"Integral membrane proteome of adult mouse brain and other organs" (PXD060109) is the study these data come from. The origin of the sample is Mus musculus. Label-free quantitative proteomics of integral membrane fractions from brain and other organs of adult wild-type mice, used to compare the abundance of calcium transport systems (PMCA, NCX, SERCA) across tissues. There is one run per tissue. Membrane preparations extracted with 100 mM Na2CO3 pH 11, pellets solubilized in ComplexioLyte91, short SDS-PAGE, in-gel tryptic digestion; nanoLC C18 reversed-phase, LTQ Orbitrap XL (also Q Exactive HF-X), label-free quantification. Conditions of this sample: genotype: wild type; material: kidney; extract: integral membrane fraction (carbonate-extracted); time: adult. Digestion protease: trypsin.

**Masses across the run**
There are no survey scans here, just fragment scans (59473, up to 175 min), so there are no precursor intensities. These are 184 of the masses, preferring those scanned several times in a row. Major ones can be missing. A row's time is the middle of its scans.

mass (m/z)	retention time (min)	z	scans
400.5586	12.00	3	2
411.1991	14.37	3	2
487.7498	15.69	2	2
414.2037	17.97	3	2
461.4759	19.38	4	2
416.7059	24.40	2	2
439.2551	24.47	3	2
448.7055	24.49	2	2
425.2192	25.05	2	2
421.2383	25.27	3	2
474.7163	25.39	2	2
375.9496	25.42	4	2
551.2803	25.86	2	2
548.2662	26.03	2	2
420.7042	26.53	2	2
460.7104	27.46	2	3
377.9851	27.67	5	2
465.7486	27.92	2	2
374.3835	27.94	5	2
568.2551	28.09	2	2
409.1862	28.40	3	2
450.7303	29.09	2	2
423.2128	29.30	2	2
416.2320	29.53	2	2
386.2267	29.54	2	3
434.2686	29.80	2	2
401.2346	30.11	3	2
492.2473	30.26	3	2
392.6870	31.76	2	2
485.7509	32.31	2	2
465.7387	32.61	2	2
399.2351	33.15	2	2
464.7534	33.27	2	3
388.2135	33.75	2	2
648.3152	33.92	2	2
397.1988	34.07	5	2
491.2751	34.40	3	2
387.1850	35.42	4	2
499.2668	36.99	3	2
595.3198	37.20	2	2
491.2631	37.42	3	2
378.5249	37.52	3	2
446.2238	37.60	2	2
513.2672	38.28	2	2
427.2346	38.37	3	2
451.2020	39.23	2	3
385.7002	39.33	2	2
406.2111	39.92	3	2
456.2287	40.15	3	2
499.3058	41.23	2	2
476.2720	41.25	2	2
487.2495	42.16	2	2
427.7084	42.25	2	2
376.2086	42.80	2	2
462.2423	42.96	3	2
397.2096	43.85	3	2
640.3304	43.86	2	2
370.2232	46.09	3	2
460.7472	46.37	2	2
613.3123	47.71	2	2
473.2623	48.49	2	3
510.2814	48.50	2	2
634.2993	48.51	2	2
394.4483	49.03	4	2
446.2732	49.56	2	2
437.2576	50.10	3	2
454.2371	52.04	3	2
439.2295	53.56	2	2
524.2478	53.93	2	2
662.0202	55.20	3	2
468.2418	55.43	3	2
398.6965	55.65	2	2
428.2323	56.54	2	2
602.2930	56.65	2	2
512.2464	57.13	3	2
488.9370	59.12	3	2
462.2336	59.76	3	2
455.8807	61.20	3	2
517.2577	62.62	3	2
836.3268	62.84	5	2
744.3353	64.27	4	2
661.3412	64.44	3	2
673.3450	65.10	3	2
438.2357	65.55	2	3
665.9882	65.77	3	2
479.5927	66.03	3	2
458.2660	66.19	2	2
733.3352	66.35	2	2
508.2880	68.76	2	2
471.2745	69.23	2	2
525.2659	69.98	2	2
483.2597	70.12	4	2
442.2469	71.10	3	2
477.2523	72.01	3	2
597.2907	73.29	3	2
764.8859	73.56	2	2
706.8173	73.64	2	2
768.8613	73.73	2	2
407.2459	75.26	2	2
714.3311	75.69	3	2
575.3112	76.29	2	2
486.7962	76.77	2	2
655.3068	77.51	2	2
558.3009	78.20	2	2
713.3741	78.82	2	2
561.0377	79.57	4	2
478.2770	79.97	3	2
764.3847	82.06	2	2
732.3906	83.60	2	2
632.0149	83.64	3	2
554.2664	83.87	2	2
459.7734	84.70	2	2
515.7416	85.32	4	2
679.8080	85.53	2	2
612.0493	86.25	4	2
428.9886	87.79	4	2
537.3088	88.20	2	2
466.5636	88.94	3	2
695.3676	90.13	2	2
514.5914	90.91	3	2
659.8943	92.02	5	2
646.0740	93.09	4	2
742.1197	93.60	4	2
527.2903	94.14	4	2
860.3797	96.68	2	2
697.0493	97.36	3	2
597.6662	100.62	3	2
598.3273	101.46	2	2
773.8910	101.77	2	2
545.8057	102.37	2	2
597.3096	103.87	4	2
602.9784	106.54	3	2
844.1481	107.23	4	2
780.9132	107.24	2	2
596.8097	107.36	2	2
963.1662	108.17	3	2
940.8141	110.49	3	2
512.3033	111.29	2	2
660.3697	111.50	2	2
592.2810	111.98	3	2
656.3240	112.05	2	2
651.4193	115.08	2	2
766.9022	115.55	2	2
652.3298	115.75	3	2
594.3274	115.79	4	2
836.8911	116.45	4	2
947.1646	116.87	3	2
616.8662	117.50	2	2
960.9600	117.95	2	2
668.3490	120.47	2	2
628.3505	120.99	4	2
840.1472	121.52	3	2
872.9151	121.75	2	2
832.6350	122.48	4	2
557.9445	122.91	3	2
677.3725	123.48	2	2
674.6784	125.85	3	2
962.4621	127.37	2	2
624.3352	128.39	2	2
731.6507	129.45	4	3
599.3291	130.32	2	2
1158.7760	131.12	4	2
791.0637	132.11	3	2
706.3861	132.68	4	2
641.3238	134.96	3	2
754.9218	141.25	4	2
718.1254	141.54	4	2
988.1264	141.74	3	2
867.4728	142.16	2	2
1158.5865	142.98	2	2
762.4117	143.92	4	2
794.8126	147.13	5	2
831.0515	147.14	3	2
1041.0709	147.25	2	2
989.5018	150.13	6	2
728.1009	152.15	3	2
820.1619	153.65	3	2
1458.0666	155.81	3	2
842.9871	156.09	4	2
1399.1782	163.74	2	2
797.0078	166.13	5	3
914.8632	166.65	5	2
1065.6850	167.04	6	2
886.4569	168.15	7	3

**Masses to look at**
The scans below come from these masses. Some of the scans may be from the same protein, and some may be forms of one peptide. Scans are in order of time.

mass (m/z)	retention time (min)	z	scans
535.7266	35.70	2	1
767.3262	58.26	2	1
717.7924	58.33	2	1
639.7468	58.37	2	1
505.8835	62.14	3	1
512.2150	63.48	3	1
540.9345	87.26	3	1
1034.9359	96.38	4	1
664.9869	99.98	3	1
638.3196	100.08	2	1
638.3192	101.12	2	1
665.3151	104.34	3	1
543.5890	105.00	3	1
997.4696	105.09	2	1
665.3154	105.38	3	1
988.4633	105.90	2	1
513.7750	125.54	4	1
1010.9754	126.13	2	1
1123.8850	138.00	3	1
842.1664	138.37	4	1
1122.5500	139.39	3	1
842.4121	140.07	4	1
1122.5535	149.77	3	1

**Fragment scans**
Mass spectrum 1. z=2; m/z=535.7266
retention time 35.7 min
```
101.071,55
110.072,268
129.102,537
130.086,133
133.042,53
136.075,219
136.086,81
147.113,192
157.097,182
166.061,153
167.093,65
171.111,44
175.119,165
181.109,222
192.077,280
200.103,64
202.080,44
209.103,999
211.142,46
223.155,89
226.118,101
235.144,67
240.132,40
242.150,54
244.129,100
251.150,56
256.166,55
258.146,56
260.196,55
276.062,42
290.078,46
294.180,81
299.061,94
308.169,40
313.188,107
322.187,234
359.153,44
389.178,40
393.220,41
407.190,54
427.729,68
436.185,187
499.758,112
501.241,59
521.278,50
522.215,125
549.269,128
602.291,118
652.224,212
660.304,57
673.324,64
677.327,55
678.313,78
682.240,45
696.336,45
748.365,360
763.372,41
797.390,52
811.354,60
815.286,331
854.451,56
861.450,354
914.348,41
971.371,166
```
Best match: VGVYDKDC[Carbamidomethyl]D - 98%
Protein: Meprin A subunit alpha (Mep1a, P28825)
Identified fragments: {"a2": 129.10, "Imm-C(cam)": 133.04, "Imm-Y": 136.08, "b2": 157.10, "b3": 256.17, "y2-H2O": 276.06, "internal-DKD": 359.15, "internal-YDK": 407.19, "internal-YDKD": 522.22, "y5": 652.22, "y6": 815.29, "y7": 914.35, "y8": 971.37}

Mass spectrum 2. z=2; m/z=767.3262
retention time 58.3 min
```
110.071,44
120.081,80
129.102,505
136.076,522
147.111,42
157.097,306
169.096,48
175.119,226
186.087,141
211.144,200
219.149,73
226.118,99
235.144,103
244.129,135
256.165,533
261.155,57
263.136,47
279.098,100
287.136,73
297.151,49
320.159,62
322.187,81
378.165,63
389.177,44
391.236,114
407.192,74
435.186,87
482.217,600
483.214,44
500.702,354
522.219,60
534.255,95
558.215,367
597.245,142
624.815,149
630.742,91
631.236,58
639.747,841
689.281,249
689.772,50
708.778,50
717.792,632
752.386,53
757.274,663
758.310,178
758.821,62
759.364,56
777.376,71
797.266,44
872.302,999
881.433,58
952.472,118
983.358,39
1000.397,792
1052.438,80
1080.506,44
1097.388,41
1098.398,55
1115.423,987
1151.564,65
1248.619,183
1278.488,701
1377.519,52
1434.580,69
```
Relative to scan 1, the neutral mass is about 463.20 Da heavier. Shared peaks include that scan's b2 and b3. Moved by the same mass: scan 1's y5 to 1115.42 (y8 here), y6 to 1278.49 (y9 here), y8 to 1434.58 (y11 here).
Best match: VGVYDKDC[Carbamidomethyl]DC[Carbamidomethyl]FR - 99%
Protein: Meprin A subunit alpha (Mep1a, P28825)
Identified fragments: {"Imm-F": 120.08, "a2": 129.10, "Imm-Y": 136.08, "b2": 157.10, "y1": 175.12, "internal-VY-CO": 235.14, "internal-DK": 244.13, "b3": 256.17, "internal-VY": 263.14, "internal-YD": 279.10, "internal-GVY": 320.16, "y2": 322.19, "internal-VYD": 378.17, "internal-YDK": 407.19, "internal-GVYD": 435.19, "y3": 482.22, "y7²⁺": 500.70, "internal-YDKD": 522.22, "b5": 534.26, "y8²⁺": 558.22, "y4": 597.25, "y9-H2O²⁺": 630.74, "y9-NH3²⁺": 631.24, "y9²⁺": 639.75, "y10²⁺": 689.28, "y11²⁺": 717.79, "y5": 757.27, "b7-H2O": 759.36, "b7": 777.38, "y6": 872.30, "y7": 1000.40, "b9": 1052.44, "y8-NH3": 1098.40, "y8": 1115.42, "y9": 1278.49, "y11": 1434.58}

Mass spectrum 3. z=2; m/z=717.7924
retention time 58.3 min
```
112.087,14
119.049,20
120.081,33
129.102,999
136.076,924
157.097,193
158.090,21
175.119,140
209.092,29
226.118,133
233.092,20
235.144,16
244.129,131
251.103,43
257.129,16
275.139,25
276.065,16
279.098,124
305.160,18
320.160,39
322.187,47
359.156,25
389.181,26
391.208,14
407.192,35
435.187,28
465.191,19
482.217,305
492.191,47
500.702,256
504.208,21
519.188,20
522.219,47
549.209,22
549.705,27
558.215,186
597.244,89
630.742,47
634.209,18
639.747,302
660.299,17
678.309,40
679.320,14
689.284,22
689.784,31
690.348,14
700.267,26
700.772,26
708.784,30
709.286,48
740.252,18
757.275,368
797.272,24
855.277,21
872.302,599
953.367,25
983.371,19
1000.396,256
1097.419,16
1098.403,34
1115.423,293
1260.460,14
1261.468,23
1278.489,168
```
Compared with scan 2, the neutral mass is about 99.07 Da lighter. Recurring here: that scan's y6, y7, y7²⁺, y8, y8²⁺, y9, y9²⁺ and y10²⁺. Shifted by that mass: scan 2's b3 to 157.10 (b2 here), b5 to 435.19 (b4 here), b7 to 678.31 (b6 here), b9 to 953.37 (b8 here).
Best match: GVYDKDC[Carbamidomethyl]DC[Carbamidomethyl]FR - 99%
Protein: Meprin A subunit alpha (Mep1a, P28825)
Identified fragments: {"Imm-R-NH3": 112.09, "Imm-F": 120.08, "a2": 129.10, "Imm-Y": 136.08, "b2": 157.10, "y1-NH3": 158.09, "y1": 175.12, "internal-DK": 244.13, "internal-YD-CO": 251.10, "internal-DC[Carbamidomethyl]": 276.07, "internal-YD": 279.10, "y2-NH3": 305.16, "b3": 320.16, "y2": 322.19, "internal-DKD": 359.16, "a4": 407.19, "b4": 435.19, "y3-NH3": 465.19, "y3": 482.22, "y7-NH3²⁺": 492.19, "y7²⁺": 500.70, "internal-DKDC[Carbamidomethyl]": 519.19, "internal-YDKD": 522.22, "y8-H2O²⁺": 549.21, "y8-NH3²⁺": 549.71, "y8²⁺": 558.22, "y4": 597.24, "b10²⁺": 630.74, "y9²⁺": 639.75, "b6-H2O": 660.30, "b6": 678.31, "y10²⁺": 689.28, "y10²⁺ 13C": 689.78, "p-H2O²⁺": 708.78, "p-H2O²⁺ 13C": 709.29, "y5-NH3": 740.25, "y5": 757.28, "y6-NH3": 855.28, "y6": 872.30, "b8": 953.37, "y7-NH3": 983.37, "y7": 1000.40, "y8-H2O": 1097.42, "y8-NH3": 1098.40, "y8": 1115.42, "b10": 1260.46, "y9-NH3": 1261.47, "y9": 1278.49}

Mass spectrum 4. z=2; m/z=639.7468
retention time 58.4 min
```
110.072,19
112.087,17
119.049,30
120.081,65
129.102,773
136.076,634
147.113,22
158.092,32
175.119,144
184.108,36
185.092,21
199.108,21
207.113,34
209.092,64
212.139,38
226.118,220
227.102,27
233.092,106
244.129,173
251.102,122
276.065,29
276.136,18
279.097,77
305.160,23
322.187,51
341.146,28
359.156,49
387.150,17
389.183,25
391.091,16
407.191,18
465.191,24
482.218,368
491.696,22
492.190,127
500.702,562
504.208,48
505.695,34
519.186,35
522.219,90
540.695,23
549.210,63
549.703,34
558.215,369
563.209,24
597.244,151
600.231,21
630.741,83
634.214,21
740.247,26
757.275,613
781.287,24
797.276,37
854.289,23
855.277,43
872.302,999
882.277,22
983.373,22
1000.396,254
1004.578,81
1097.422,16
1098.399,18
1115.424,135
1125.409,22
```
Against scan 3, this peptide measures about 156.09 Da lighter. The peaks in common include that scan's y3, y4, y5, y6, y7, y7²⁺, y8 and y8²⁺. Shifted by that mass: scan 3's b4 to 279.10 (b2 here), b6 to 522.22 (b4 here), b8 to 797.28 (b6 here).
Best match: YDKDC[Carbamidomethyl]DC[Carbamidomethyl]FR - 99%
Protein: Meprin A subunit alpha (Mep1a, P28825)
Identified fragments: {"Imm-R-NH3": 112.09, "Imm-F": 120.08, "Imm-Y": 136.08, "y1-NH3": 158.09, "y1": 175.12, "internal-DK": 244.13, "a2": 251.10, "internal-DC[Carbamidomethyl]": 276.07, "b2": 279.10, "y2-NH3": 305.16, "y2": 322.19, "internal-DKD": 359.16, "b3-H2O": 389.18, "internal-DC[Carbamidomethyl]D": 391.09, "b3": 407.19, "y3-NH3": 465.19, "y3": 482.22, "y7-H2O²⁺": 491.70, "y7-NH3²⁺": 492.19, "y7²⁺": 500.70, "b4-H2O": 504.21, "internal-DKDC[Carbamidomethyl]": 519.19, "b4": 522.22, "y8-H2O²⁺": 549.21, "y8-NH3²⁺": 549.70, "y8²⁺": 558.22, "y4": 597.24, "p-H2O²⁺": 630.74, "y5-NH3": 740.25, "y5": 757.28, "b6": 797.28, "y6-H2O": 854.29, "y6-NH3": 855.28, "y6": 872.30, "y7-NH3": 983.37, "y7": 1000.40, "y8-H2O": 1097.42, "y8-NH3": 1098.40, "y8": 1115.42}

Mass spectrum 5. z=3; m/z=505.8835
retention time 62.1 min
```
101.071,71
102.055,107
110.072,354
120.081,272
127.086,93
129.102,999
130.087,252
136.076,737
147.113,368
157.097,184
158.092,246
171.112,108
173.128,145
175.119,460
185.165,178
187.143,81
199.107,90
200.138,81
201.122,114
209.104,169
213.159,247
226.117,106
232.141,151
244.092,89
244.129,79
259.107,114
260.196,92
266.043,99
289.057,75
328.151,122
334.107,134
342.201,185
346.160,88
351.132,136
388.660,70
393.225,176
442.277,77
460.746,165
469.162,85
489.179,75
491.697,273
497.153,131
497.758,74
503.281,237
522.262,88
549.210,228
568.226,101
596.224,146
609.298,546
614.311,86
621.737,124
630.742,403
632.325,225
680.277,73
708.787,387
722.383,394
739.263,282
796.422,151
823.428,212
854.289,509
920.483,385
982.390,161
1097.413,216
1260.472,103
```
Compared with scan 2, this peptide measures about 18.01 Da lighter. The peaks in common include scan 2's b2 and y1. Shifted by that mass, divided by the ion's charge: scan 2's y5 to 739.26, y6 to 854.29, y7 to 982.39, y7²⁺ to 491.70, y8 to 1097.41.
Best match: VGVYDKDC[Carbamidomethyl]D[Dehydrated]C[Carbamidomethyl]FR - 85%
Protein: Meprin A subunit alpha (Mep1a, P28825)
Identified fragments: {"Imm-F": 120.08, "a2": 129.10, "Imm-Y": 136.08, "b2": 157.10, "y1-NH3": 158.09, "y1": 175.12, "internal-DK": 244.13, "y7²⁺": 491.70, "y8²⁺": 549.21, "y9-H2O²⁺": 621.74, "y9²⁺": 630.74, "y10²⁺": 680.28, "y11²⁺": 708.79, "y5": 739.26, "y6": 854.29, "y7": 982.39, "y8": 1097.41, "y9": 1260.47}

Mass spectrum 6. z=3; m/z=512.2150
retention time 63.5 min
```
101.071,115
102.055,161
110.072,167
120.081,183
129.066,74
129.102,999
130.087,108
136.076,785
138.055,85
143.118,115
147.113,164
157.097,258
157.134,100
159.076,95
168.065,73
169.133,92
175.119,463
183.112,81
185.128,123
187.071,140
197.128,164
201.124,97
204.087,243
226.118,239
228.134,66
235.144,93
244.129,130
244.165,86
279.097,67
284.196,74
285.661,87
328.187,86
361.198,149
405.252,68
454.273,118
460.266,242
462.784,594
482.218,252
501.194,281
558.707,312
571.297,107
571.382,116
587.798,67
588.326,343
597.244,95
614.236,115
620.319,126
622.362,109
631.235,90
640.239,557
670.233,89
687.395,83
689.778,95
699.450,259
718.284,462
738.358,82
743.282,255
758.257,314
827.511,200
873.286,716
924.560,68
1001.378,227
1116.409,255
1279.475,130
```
Best match: no reliable match

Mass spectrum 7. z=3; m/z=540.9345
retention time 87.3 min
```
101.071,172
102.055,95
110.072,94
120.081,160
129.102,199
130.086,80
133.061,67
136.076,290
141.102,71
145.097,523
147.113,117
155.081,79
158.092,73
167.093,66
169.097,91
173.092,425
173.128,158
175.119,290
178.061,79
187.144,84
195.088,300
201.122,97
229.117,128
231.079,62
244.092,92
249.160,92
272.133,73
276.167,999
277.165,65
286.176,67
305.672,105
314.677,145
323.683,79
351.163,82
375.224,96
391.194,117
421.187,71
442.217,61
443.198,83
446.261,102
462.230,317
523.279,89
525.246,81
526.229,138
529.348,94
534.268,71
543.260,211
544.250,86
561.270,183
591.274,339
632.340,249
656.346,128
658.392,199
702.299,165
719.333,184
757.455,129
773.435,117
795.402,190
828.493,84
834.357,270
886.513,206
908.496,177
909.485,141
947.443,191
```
Best match: QAIM[Oxidation]TILDQEADTR - 99%
Protein: Meprin A subunit alpha (Mep1a, P28825)
Identified fragments: {"a1": 101.07, "Imm-E": 102.06, "y1-NH3": 158.09, "y1": 175.12, "y2": 276.17, "y6-H2O²⁺": 351.16, "y3": 391.19, "b4-NH3": 443.20, "y4": 462.23, "b5-H2O": 543.26, "b5": 561.27, "y5": 591.27, "b6-H2O": 656.35, "y6-NH3": 702.30, "y6": 719.33, "y7": 834.36, "y8": 947.44}

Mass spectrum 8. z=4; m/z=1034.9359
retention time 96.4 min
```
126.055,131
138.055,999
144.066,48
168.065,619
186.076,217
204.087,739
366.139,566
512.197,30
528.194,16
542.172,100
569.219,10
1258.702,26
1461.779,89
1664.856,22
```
Best match: unidentified

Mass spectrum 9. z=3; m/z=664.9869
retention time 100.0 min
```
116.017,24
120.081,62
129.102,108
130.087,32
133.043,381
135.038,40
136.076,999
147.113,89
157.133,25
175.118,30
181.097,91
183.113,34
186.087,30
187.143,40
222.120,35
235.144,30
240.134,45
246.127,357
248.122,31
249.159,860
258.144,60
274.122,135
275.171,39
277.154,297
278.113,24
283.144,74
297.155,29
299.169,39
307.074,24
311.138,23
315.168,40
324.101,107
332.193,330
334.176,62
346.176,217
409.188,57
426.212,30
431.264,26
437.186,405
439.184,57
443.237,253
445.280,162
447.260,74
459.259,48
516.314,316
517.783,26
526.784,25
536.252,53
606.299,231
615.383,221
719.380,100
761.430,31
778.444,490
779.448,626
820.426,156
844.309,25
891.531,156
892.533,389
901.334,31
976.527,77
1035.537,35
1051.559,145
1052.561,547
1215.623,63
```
Best match: FYNSEGYGVGVTLYPNGR - 90%
Protein: Meprin A subunit alpha (Mep1a, P28825)
Identified fragments: {"Imm-F": 120.08, "Imm-Y": 136.08, "y1": 175.12, "y4²⁺": 222.12, "internal-GVT-H2O": 240.13, "internal-GVT": 258.14, "internal-GYG": 278.11, "a2": 283.14, "b2": 311.14, "y4-NH3": 426.21, "y4": 443.24, "y5": 606.30, "y6": 719.38, "y7": 820.43, "b7-NH3": 844.31, "b8-NH3": 901.33, "y9": 976.53}
Probably co-isolated: LYC[Carbamidomethyl]IYVAIGQK, charge 2, m/z 664.36; its peaks: y1 147.11, y2 275.17, b2 277.15, y3 332.19, b3 437.19, y5 516.31, y6 615.38, y7 778.44, y8 891.53, y9 1051.56

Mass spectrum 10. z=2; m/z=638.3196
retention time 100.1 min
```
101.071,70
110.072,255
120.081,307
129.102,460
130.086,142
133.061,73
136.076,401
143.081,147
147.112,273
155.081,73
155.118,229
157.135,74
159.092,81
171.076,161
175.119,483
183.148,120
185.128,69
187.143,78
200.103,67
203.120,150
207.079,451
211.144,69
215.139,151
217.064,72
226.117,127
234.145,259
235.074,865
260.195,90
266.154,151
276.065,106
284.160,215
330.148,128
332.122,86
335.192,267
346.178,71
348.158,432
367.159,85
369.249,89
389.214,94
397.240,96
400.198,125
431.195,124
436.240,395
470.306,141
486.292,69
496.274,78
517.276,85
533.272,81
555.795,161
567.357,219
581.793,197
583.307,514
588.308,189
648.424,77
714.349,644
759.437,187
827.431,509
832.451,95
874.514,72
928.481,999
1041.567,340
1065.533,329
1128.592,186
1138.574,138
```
Best match: M[Oxidation]SLTLMFTTSK - 99%
Protein: Meprin A subunit alpha (Mep1a, P28825)
Identified fragments: {"Imm-F": 120.08, "y1-H2O": 129.10, "y1-NH3": 130.09, "y1": 147.11, "b2-CH4SO": 171.08, "internal-LT-CO": 187.14, "a2": 207.08, "internal-LT": 215.14, "b2-H2O": 217.06, "y2": 234.15, "b2": 235.07, "b3-CH4SO": 284.16, "b3-H2O": 330.15, "y3": 335.19, "internal-TLM": 346.18, "b3": 348.16, "b4-H2O": 431.20, "y4": 436.24, "y10-H2O²⁺": 555.80, "y5": 583.31, "y6": 714.35, "y7": 827.43, "y8": 928.48, "y9": 1041.57, "b10-CH4SO": 1065.53, "y10": 1128.59}

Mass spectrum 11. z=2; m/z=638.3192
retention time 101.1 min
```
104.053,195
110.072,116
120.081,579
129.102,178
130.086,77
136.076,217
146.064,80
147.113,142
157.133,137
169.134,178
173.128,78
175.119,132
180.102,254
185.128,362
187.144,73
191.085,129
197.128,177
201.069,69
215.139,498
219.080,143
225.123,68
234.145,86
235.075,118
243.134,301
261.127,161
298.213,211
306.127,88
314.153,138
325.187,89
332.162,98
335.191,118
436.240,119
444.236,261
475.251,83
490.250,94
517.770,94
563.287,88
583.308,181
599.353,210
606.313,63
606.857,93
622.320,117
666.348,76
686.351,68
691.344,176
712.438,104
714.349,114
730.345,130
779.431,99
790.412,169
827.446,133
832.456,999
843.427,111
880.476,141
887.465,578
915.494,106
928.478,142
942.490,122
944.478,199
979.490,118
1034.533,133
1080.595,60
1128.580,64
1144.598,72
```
The same precursor as scan 10. A modification may sit on another residue here, which would move the fragments between the two sites. Recurring here: scan 10's y1, y2, y3, y4 and y5.
Best match: MSLTLM[Oxidation]FTTSK - 99%
Protein: Meprin A subunit alpha (Mep1a, P28825)
Identified fragments: {"Imm-M": 104.05, "Imm-F": 120.08, "y1-H2O": 129.10, "y1-NH3": 130.09, "y1": 147.11, "a2": 191.09, "b2-H2O": 201.07, "b2": 219.08, "y2": 234.15, "b3-H2O": 314.15, "b3": 332.16, "y3": 335.19, "y4": 436.24, "y5": 583.31, "y6-CH4SO": 666.35, "y6": 730.35, "y7-CH4SO": 779.43, "y7": 843.43, "y8-CH4SO": 880.48, "y8": 944.48, "y10-CH4SO": 1080.60, "y10": 1144.60}
Probably co-isolated: ELFPVQMEGVK, charge 2, m/z 638.83; its peaks: b2 243.13, y5 563.29, y6 691.34, y7 790.41, y8 887.47, y9 1034.53

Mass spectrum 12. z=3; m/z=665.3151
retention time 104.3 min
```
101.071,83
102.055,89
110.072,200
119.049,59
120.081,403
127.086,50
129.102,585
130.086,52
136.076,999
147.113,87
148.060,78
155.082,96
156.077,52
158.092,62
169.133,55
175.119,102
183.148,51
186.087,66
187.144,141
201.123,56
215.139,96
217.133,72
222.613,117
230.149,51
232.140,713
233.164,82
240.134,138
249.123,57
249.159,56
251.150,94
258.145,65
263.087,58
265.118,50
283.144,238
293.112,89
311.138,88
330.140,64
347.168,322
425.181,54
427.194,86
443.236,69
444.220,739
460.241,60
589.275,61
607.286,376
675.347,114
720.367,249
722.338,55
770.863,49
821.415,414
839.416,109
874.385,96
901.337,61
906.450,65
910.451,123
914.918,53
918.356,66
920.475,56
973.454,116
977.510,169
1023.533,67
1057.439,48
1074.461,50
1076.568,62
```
Compared with scan 9, this peptide measures about 0.98 Da heavier. Recurring here: scan 9's b2 and y1. Moved by the same mass, divided by the ion's charge: scan 9's y4 to 444.22, y4²⁺ to 222.61, y5 to 607.29, y6 to 720.37, y7 to 821.42.
Best match: FYNSEGYGVGVTLYPN[Deamidated]GR - 99%
Protein: Meprin A subunit alpha (Mep1a, P28825)
Identified fragments: {"Imm-E": 102.06, "Imm-F": 120.08, "Imm-Y": 136.08, "y1-NH3": 158.09, "y1": 175.12, "internal-TL-CO": 187.14, "internal-VT": 201.12, "internal-TL": 215.14, "y4²⁺": 222.61, "y2": 232.14, "internal-GVT-H2O": 240.13, "internal-GVT": 258.15, "a2": 283.14, "b2": 311.14, "y3-NH3": 330.14, "y3": 347.17, "b3": 425.18, "y4-NH3": 427.19, "y4": 444.22, "y5": 607.29, "y6": 720.37, "y7": 821.42, "b8-NH3": 901.34, "y17-H2O²⁺": 914.92, "b8": 918.36, "y8": 920.48, "y9": 977.51, "b10-NH3": 1057.44, "b10": 1074.46, "y10": 1076.57}

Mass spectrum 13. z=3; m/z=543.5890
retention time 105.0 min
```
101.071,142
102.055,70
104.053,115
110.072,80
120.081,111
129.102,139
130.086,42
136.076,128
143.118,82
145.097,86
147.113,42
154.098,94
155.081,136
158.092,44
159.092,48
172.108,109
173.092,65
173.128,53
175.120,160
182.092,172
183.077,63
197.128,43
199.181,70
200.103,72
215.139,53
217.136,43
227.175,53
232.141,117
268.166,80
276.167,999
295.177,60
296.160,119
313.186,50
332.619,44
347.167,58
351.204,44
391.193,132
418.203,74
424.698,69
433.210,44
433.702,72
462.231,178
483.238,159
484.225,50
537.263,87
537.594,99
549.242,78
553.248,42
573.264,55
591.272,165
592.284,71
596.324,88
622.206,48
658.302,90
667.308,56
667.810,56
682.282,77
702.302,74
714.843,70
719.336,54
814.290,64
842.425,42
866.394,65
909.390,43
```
Compared with scan 7, the neutral mass is about 7.96 Da heavier. Shared peaks include that scan's y1, y2, y3, y4, y5 and y6.
Best match: QAIMTILDQEADTR with an aluminium ion in place of three protons (+23.958 Da) (unlocalised) - 90%
Protein: Meprin A subunit alpha (Mep1a, P28825)
Identified fragments: {"a1": 101.07, "Imm-E": 102.06, "Imm-M": 104.05, "y1-NH3": 158.09, "a2": 172.11, "y1": 175.12, "b2-H2O": 182.09, "b2-NH3": 183.08, "internal-TI-H2O": 197.13, "internal-IL-CO": 199.18, "b2": 200.10, "internal-TI": 215.14, "internal-IL": 227.18, "y2": 276.17, "b3-H2O": 295.18, "b3-NH3": 296.16, "b3": 313.19, "y3": 391.19, "y4": 462.23, "y5-H2O": 573.26, "y5": 591.27, "y6-NH3": 702.30, "y6": 719.34}

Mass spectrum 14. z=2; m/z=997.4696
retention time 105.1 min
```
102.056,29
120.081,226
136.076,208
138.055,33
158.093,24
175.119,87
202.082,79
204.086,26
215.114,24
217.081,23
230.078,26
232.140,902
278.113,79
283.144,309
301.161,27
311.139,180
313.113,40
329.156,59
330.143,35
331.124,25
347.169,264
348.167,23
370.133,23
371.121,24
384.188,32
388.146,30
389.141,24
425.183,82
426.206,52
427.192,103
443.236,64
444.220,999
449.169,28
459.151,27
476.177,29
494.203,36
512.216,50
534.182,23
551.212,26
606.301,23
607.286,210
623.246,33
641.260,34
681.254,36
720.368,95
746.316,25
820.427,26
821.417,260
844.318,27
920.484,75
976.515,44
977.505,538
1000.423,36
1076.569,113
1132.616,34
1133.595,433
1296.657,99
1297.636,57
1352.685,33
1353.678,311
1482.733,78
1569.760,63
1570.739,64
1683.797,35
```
The same neutral mass as scan 12, in a different charge state. Recurring here: scan 12's y3, y4, y5, y6, y7, y8, y9 and y10.
Best match: FYNSEGYGVGVTLYPN[Deamidated]GR - 99%
Protein: Meprin A subunit alpha (Mep1a, P28825)
Identified fragments: {"Imm-E": 102.06, "Imm-F": 120.08, "Imm-Y": 136.08, "y1-NH3": 158.09, "y1": 175.12, "internal-NS": 202.08, "y2-NH3": 215.11, "internal-SE": 217.08, "y2": 232.14, "internal-YN": 278.11, "a2": 283.14, "b2": 311.14, "internal-NSE-H2O": 313.11, "y3-H2O": 329.16, "y3-NH3": 330.14, "internal-NSE": 331.12, "y3": 347.17, "internal-NSEG": 388.15, "b3": 425.18, "y4-H2O": 426.21, "y4-NH3": 427.19, "y4": 444.22, "b4-H2O": 494.20, "b4": 512.22, "y5": 607.29, "b5-H2O": 623.25, "b5": 641.26, "b6-NH3": 681.25, "y6": 720.37, "y7": 821.42, "b7-NH3": 844.32, "y8": 920.48, "y9": 977.51, "y10": 1076.57, "y11": 1133.60, "y12": 1296.66, "y13": 1353.68, "y14": 1482.73, "y15": 1569.76, "y16": 1683.80}

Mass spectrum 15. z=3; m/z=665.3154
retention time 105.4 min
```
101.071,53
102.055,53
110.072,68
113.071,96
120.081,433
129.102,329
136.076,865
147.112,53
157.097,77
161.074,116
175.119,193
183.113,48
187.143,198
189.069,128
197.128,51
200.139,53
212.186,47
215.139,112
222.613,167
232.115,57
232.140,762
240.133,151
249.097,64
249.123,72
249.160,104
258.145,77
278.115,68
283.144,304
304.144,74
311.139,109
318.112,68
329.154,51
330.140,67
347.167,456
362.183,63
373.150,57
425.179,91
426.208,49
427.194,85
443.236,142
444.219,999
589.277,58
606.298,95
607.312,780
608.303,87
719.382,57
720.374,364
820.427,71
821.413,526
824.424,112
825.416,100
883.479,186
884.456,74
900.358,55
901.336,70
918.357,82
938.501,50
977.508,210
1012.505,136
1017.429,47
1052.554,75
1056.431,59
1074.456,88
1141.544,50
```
The same neutral mass as scan 14, at another charge and at about the same time. Recurring here: that scan's b3, y1, y2, y3, y4, y6, y7 and y9.
Best match: FYNSEGYGVGVTLYPN[Deamidated]GR - 99%
Protein: Meprin A subunit alpha (Mep1a, P28825)
Identified fragments: {"Imm-E": 102.06, "Imm-F": 120.08, "internal-GV-CO": 129.10, "Imm-Y": 136.08, "internal-GV": 157.10, "y1": 175.12, "internal-TL-CO": 187.14, "internal-TL-H2O": 197.13, "internal-TL": 215.14, "y4²⁺": 222.61, "y2": 232.14, "internal-GVT-H2O": 240.13, "internal-GVT": 258.15, "internal-YN": 278.12, "a2": 283.14, "y5²⁺": 304.14, "b2": 311.14, "y3-H2O": 329.15, "y3-NH3": 330.14, "y3": 347.17, "b3": 425.18, "y4-H2O": 426.21, "y4-NH3": 427.19, "y4": 444.22, "y6": 720.37, "y7": 821.41, "b8-H2O": 900.36, "b8-NH3": 901.34, "b8": 918.36, "y9": 977.51, "b9": 1017.43, "b10-H2O": 1056.43, "b10": 1074.46}

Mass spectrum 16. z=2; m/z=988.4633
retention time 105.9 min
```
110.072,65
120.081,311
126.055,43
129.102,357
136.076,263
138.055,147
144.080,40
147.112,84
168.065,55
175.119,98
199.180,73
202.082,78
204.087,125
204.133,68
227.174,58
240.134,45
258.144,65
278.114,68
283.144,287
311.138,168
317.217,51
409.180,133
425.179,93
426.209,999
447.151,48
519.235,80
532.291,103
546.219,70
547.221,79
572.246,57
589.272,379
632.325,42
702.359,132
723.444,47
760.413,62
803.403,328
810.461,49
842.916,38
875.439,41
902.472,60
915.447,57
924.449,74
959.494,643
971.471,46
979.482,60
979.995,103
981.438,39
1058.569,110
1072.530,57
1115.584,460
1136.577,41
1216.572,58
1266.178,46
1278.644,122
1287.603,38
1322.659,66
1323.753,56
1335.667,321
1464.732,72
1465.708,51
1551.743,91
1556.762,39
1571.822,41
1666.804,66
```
Compared with scan 9, this peptide measures about 17.03 Da lighter. The peaks in common include that scan's b2 and y1. Moved by the same mass: scan 9's y4 to 426.21, y5 to 589.27, y6 to 702.36, y7 to 803.40, y9 to 959.49.
Best match: FYNSEGYGVGVTLYPN[Ammonia-loss]GR - 70%
Protein: Meprin A subunit alpha (Mep1a, P28825), if the peptide is right
Identified fragments: {"Imm-F": 120.08, "Imm-Y": 136.08, "y1": 175.12, "internal-NS": 202.08, "internal-GVT-H2O": 240.13, "internal-GVT": 258.14, "internal-YN": 278.11, "a2": 283.14, "b2": 311.14, "y4-NH3": 409.18, "b3": 425.18, "y4": 426.21, "y5-NH3": 572.25, "y5": 589.27, "y6": 702.36, "y7": 803.40, "y8": 902.47, "y9": 959.49, "y10": 1058.57, "y11": 1115.58, "y12": 1278.64, "y13": 1335.67, "y15": 1551.74}

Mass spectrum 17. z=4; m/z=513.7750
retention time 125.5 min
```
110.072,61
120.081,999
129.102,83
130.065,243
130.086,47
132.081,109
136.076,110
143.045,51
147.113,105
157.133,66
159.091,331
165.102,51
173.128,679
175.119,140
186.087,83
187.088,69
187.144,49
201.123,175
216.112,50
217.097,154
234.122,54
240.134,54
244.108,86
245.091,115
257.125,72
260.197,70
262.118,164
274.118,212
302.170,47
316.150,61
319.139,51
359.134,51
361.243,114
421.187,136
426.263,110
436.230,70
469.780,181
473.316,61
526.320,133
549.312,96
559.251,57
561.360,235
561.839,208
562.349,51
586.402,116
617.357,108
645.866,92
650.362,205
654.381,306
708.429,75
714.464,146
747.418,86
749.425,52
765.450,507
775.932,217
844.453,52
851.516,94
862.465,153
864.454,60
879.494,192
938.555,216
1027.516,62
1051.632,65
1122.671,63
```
Best match: SLDWGWGQAISHQLLK[Carbamidomethyl]R - 75%
Protein: Meprin A subunit alpha (Mep1a, P28825), if the peptide is right
Identified fragments: {"Imm-H": 110.07, "Imm-W": 159.09, "a2": 173.13, "y1": 175.12, "internal-GQ": 186.09, "b2": 201.12, "internal-WG-CO": 216.11, "internal-WG": 244.11, "internal-GQA": 257.13, "b3": 316.15, "internal-DWG": 359.13, "y6²⁺": 426.26, "y7²⁺": 469.78, "y3": 473.32, "y8²⁺": 526.32, "b5": 559.25, "y9²⁺": 561.84, "y4": 586.40, "y10-NH3²⁺": 617.36, "y11-NH3²⁺": 645.87, "y11²⁺": 654.38, "y5": 714.46, "y12²⁺": 747.42, "y13²⁺": 775.93, "y6": 851.52, "y7": 938.56, "y8": 1051.63, "y9": 1122.67}

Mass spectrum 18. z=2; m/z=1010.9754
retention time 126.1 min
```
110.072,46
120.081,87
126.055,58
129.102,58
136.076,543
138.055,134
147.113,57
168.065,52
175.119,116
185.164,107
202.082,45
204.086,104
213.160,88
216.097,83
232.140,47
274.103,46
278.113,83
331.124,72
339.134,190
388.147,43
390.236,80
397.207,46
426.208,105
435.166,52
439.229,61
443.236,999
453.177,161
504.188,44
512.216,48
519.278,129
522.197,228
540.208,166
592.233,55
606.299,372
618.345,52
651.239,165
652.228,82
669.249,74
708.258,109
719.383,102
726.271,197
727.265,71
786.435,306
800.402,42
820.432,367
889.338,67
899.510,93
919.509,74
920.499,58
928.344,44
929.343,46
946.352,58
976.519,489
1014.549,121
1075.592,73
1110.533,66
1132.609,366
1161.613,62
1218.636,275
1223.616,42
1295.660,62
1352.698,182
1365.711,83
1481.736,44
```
Compared with scan 9, this peptide measures about 28.00 Da heavier. The peaks in common include that scan's y1, y4, y5, y6, y7 and y9. Moved by the same mass: scan 9's b2 to 339.13.
Best match: [Formyl]-FYNSEGYGVGVTLYPNGR - 75%
Protein: Meprin A subunit alpha (Mep1a, P28825), if the peptide is right
Identified fragments: {"Imm-F": 120.08, "Imm-Y": 136.08, "y1": 175.12, "internal-NS": 202.08, "y2": 232.14, "internal-SEG": 274.10, "internal-YN": 278.11, "internal-NSE": 331.12, "b2": 339.13, "internal-NSEG": 388.15, "y4-NH3": 426.21, "b3-H2O": 435.17, "y4": 443.24, "b3": 453.18, "a4": 512.22, "b4-H2O": 522.20, "b4": 540.21, "y5": 606.30, "b5-H2O": 651.24, "b5-NH3": 652.23, "b5": 669.25, "b6-H2O": 708.26, "y6": 719.38, "b6": 726.27, "y7": 820.43, "b7": 889.34, "y8": 919.51, "b8-H2O": 928.34, "b8-H2O 13C": 929.34, "b8": 946.35, "y9": 976.52, "y10": 1075.59, "y11": 1132.61, "y12": 1295.66, "y13": 1352.70, "y14": 1481.74}

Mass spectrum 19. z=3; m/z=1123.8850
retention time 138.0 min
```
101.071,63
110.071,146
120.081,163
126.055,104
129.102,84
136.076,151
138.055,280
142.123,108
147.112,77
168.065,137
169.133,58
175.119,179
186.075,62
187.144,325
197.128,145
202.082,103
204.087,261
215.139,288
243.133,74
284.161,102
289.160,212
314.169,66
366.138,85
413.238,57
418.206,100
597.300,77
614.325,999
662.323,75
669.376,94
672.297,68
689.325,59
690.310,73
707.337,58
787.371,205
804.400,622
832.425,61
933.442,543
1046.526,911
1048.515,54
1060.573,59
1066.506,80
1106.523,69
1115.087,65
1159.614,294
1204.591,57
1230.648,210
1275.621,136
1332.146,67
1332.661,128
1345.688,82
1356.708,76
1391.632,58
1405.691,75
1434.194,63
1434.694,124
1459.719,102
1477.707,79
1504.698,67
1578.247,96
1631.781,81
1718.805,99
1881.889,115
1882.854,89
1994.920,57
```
Best match: ITSNSGFLGLTFHLYSGDNDAILEW[Trp->Kynurenin]PVENR - 90%
Protein: Meprin A subunit alpha (Mep1a, P28825)
Identified fragments: {"Imm-H": 110.07, "Imm-F": 120.08, "Imm-Y": 136.08, "y1": 175.12, "a2": 187.14, "b2-H2O": 197.13, "internal-SN": 202.08, "b2": 215.14, "internal-LE": 243.13, "b3-H2O": 284.16, "y2": 289.16, "internal-DAIL": 413.24, "y3": 418.21, "y5-NH3": 597.30, "y5": 614.33, "b7-H2O": 689.33, "b7-NH3": 690.31, "b7": 707.34, "y6-NH3": 787.37, "y6": 804.40, "y7": 933.44, "y8": 1046.53, "y18²⁺": 1066.51, "y9": 1159.61, "y10": 1230.65, "y22²⁺": 1275.62, "y23²⁺": 1332.15, "y11": 1345.69, "y24²⁺": 1405.69, "y25²⁺": 1434.19, "y25²⁺ 13C": 1434.69, "y12": 1459.72, "y26²⁺": 1477.71, "y28²⁺": 1578.25, "y14": 1631.78, "y15": 1718.81, "y16": 1881.89, "y17": 1994.92}

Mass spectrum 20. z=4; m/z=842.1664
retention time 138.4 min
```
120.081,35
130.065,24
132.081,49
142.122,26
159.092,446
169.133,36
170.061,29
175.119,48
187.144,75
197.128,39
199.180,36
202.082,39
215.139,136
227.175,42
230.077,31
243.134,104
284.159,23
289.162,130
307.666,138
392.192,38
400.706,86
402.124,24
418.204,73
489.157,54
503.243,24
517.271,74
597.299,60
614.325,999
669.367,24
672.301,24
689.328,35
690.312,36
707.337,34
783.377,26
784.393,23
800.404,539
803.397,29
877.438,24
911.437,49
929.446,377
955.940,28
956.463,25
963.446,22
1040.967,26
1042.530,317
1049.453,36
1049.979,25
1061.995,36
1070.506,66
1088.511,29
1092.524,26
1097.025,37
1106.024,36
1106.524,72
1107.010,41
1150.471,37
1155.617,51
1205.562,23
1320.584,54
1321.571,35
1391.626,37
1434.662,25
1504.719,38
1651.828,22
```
Against scan 19, this peptide measures about 4.00 Da lighter. Recurring here: scan 19's b2, b7, y1, y2, y3 and y5. Moved by the same mass: scan 19's y6 to 800.40, y7 to 929.45, y8 to 1042.53, y9 to 1155.62.
Best match: ITSNSGFLGLTFHLYSGDNDAILEWPVENR - 99%
Protein: Meprin A subunit alpha (Mep1a, P28825)
Identified fragments: {"Imm-F": 120.08, "Imm-W": 159.09, "y1": 175.12, "a2": 187.14, "b2-H2O": 197.13, "internal-IL-CO": 199.18, "internal-SN": 202.08, "b2": 215.14, "internal-IL": 227.18, "internal-DN": 230.08, "internal-LE": 243.13, "b3-H2O": 284.16, "y2": 289.16, "y5²⁺": 307.67, "y6-NH3²⁺": 392.19, "y6²⁺": 400.71, "internal-GDND": 402.12, "y3": 418.20, "b5": 503.24, "y4": 517.27, "y5-NH3": 597.30, "y5": 614.33, "b7-H2O": 689.33, "b7-NH3": 690.31, "b7": 707.34, "y6-NH3": 783.38, "y6": 800.40, "b8-NH3": 803.40, "b9": 877.44, "y7-H2O": 911.44, "y7": 929.45, "y8": 1042.53, "b20-NH3²⁺": 1062.00, "b20²⁺": 1070.51, "b21-H2O²⁺": 1097.03, "b21²⁺": 1106.02, "b21²⁺ 13C": 1106.52, "y9": 1155.62}

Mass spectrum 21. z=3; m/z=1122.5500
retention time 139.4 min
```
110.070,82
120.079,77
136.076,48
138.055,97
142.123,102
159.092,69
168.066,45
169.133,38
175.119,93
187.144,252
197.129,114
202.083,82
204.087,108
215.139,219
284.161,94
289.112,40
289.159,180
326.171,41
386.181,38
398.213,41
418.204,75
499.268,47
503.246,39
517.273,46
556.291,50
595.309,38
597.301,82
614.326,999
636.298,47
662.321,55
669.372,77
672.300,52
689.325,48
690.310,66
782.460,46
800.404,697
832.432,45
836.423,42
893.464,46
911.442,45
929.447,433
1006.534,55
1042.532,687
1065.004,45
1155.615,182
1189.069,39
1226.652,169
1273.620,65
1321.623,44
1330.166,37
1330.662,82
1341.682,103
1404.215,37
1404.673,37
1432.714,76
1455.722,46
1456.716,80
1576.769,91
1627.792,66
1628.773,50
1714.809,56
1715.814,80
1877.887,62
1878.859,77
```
The same neutral mass as scan 20, at another charge. Shared peaks include scan 20's y2, y3, y4, y5, y6, y7, y8 and y9.
Best match: ITSNSGFLGLTFHLYSGDNDAILEWPVENR - 99%
Protein: Meprin A subunit alpha (Mep1a, P28825)
Identified fragments: {"Imm-H": 110.07, "Imm-F": 120.08, "Imm-Y": 136.08, "Imm-W": 159.09, "y1": 175.12, "a2": 187.14, "b2-H2O": 197.13, "internal-SN": 202.08, "b2": 215.14, "b3-H2O": 284.16, "internal-SNS": 289.11, "y2": 289.16, "internal-PVE": 326.17, "internal-TFH": 386.18, "y3": 418.20, "internal-LTFH": 499.27, "b5": 503.25, "y4": 517.27, "y5-NH3": 597.30, "y5": 614.33, "b7-H2O": 689.33, "b7-NH3": 690.31, "y6": 800.40, "y7-H2O": 911.44, "y7": 929.45, "y8": 1042.53, "y9": 1155.62, "y10": 1226.65, "y22²⁺": 1273.62, "y23²⁺": 1330.17, "y23²⁺ 13C": 1330.66, "y11": 1341.68, "y12": 1455.72, "y12 13C": 1456.72, "y15": 1714.81, "y15 13C": 1715.81}

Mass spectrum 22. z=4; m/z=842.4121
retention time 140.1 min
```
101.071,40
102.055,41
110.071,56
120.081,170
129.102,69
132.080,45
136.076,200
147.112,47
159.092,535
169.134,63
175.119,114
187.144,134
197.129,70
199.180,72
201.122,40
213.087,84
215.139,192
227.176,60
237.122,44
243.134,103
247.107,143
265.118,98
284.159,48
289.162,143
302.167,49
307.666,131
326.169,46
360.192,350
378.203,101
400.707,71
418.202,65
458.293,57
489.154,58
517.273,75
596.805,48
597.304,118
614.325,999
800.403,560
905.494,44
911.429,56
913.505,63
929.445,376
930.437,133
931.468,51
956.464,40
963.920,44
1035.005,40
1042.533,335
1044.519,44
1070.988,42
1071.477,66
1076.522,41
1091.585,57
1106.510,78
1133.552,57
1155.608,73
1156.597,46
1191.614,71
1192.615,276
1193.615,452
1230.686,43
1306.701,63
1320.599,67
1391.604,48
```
Best match: ITSNSGFLGLTFHLYSGDN[Deamidated]DAILEWPVENR - 45%; or ITSN[Deamidated]SGFLGLTFHLYSGDNDAILEWPVENR - 30%
These differ only in where the modification sits.
Protein: Meprin A subunit alpha (Mep1a, P28825), if the peptide is right
Identified fragments for the first candidate: {"Imm-E": 102.06, "Imm-H": 110.07, "Imm-F": 120.08, "Imm-Y": 136.08, "Imm-W": 159.09, "y1": 175.12, "a2": 187.14, "b2-H2O": 197.13, "internal-IL-CO": 199.18, "b2": 215.14, "internal-IL": 227.18, "internal-LE": 243.13, "b3-H2O": 284.16, "y2": 289.16, "b3": 302.17, "y5²⁺": 307.67, "internal-PVE": 326.17, "y6²⁺": 400.71, "y3": 418.20, "y4": 517.27, "y5-NH3": 597.30, "y5": 614.33, "y6": 800.40, "y7-H2O": 911.43, "y7": 929.45, "y8": 1042.53, "b20²⁺": 1070.99, "b11": 1091.59, "b21²⁺": 1106.51, "y9": 1155.61}

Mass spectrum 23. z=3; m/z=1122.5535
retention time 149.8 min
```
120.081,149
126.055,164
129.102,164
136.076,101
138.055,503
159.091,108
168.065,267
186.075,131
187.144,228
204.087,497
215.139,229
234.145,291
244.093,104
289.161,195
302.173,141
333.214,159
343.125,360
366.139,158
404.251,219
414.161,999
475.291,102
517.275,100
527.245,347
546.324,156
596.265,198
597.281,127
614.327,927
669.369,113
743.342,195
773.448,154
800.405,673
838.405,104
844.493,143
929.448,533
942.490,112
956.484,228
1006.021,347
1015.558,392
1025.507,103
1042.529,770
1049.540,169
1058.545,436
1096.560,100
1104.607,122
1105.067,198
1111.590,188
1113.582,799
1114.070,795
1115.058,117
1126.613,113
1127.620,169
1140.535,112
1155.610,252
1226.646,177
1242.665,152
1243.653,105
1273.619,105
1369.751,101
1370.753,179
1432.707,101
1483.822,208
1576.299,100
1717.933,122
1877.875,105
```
The same neutral mass as scan 20, at another charge, but 11 min later. The peaks in common include scan 20's b2, y2, y4, y5, y6, y7, y8 and y9.
Best match: ITSNSGFLGLTFHLYSGDNDAILEWPVENR - 90%
Protein: Meprin A subunit alpha (Mep1a, P28825)
Identified fragments: {"Imm-F": 120.08, "Imm-Y": 136.08, "Imm-W": 159.09, "a2": 187.14, "b2": 215.14, "y2": 289.16, "b3": 302.17, "y4": 517.28, "y5": 614.33, "y6": 800.41, "y7": 929.45, "y8-NH3": 1025.51, "y8": 1042.53, "y9": 1155.61, "y10": 1226.65, "y22²⁺": 1273.62, "y16": 1877.88}

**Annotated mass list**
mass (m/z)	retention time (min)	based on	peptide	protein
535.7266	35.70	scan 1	VGVYDKDC[Carbamidomethyl]D	Mep1a
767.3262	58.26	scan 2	VGVYDKDC[Carbamidomethyl]DC[Carbamidomethyl]FR	Mep1a
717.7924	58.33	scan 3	GVYDKDC[Carbamidomethyl]DC[Carbamidomethyl]FR	Mep1a
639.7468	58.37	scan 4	YDKDC[Carbamidomethyl]DC[Carbamidomethyl]FR	Mep1a
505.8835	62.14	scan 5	VGVYDKDC[Carbamidomethyl]D[Dehydrated]C[Carbamidomethyl]FR	Mep1a
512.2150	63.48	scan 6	unknown	-
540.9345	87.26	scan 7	QAIM[Oxidation]TILDQEADTR	Mep1a
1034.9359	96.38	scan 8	unknown	-
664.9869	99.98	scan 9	FYNSEGYGVGVTLYPNGR	Mep1a
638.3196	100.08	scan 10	M[Oxidation]SLTLMFTTSK	Mep1a
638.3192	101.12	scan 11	MSLTLM[Oxidation]FTTSK	Mep1a
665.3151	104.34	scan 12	FYNSEGYGVGVTLYPN[Deamidated]GR	Mep1a
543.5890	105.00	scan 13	QAIMTILDQEADTR and an aluminium ion in place of three protons (+23.958 Da), position not fixed by the fragments	Mep1a
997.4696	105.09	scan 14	FYNSEGYGVGVTLYPN[Deamidated]GR	Mep1a
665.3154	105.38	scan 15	FYNSEGYGVGVTLYPN[Deamidated]GR	Mep1a
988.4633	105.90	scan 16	FYNSEGYGVGVTLYPN[Ammonia-loss]GR (uncertain)	Mep1a, if the peptide is right
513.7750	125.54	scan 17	SLDWGWGQAISHQLLK[Carbamidomethyl]R (uncertain)	Mep1a, if the peptide is right
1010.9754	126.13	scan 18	[Formyl]-FYNSEGYGVGVTLYPNGR (uncertain)	Mep1a, if the peptide is right
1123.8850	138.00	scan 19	ITSNSGFLGLTFHLYSGDNDAILEW[Trp->Kynurenin]PVENR	Mep1a
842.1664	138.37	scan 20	ITSNSGFLGLTFHLYSGDNDAILEWPVENR	Mep1a
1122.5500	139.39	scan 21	ITSNSGFLGLTFHLYSGDNDAILEWPVENR	Mep1a
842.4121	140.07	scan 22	ITSNSGFLGLTFHLYSGDN[Deamidated]DAILEWPVENR (only a guess)	Mep1a, if the peptide is right
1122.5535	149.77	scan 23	ITSNSGFLGLTFHLYSGDNDAILEWPVENR	Mep1a

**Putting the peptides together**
- Scans 1, 2, 3, 4, 5, 7, 9, 10, 11, 12, 13, 14, 15, 19, 20, 21 and 23: 8 peptides of Meprin A subunit alpha (Mep1a, P28825). These scans cover residues 458-519, 522-532 and 551-562 of its 747 residues. Scans 16, 17, 18 and 22 may belong here too.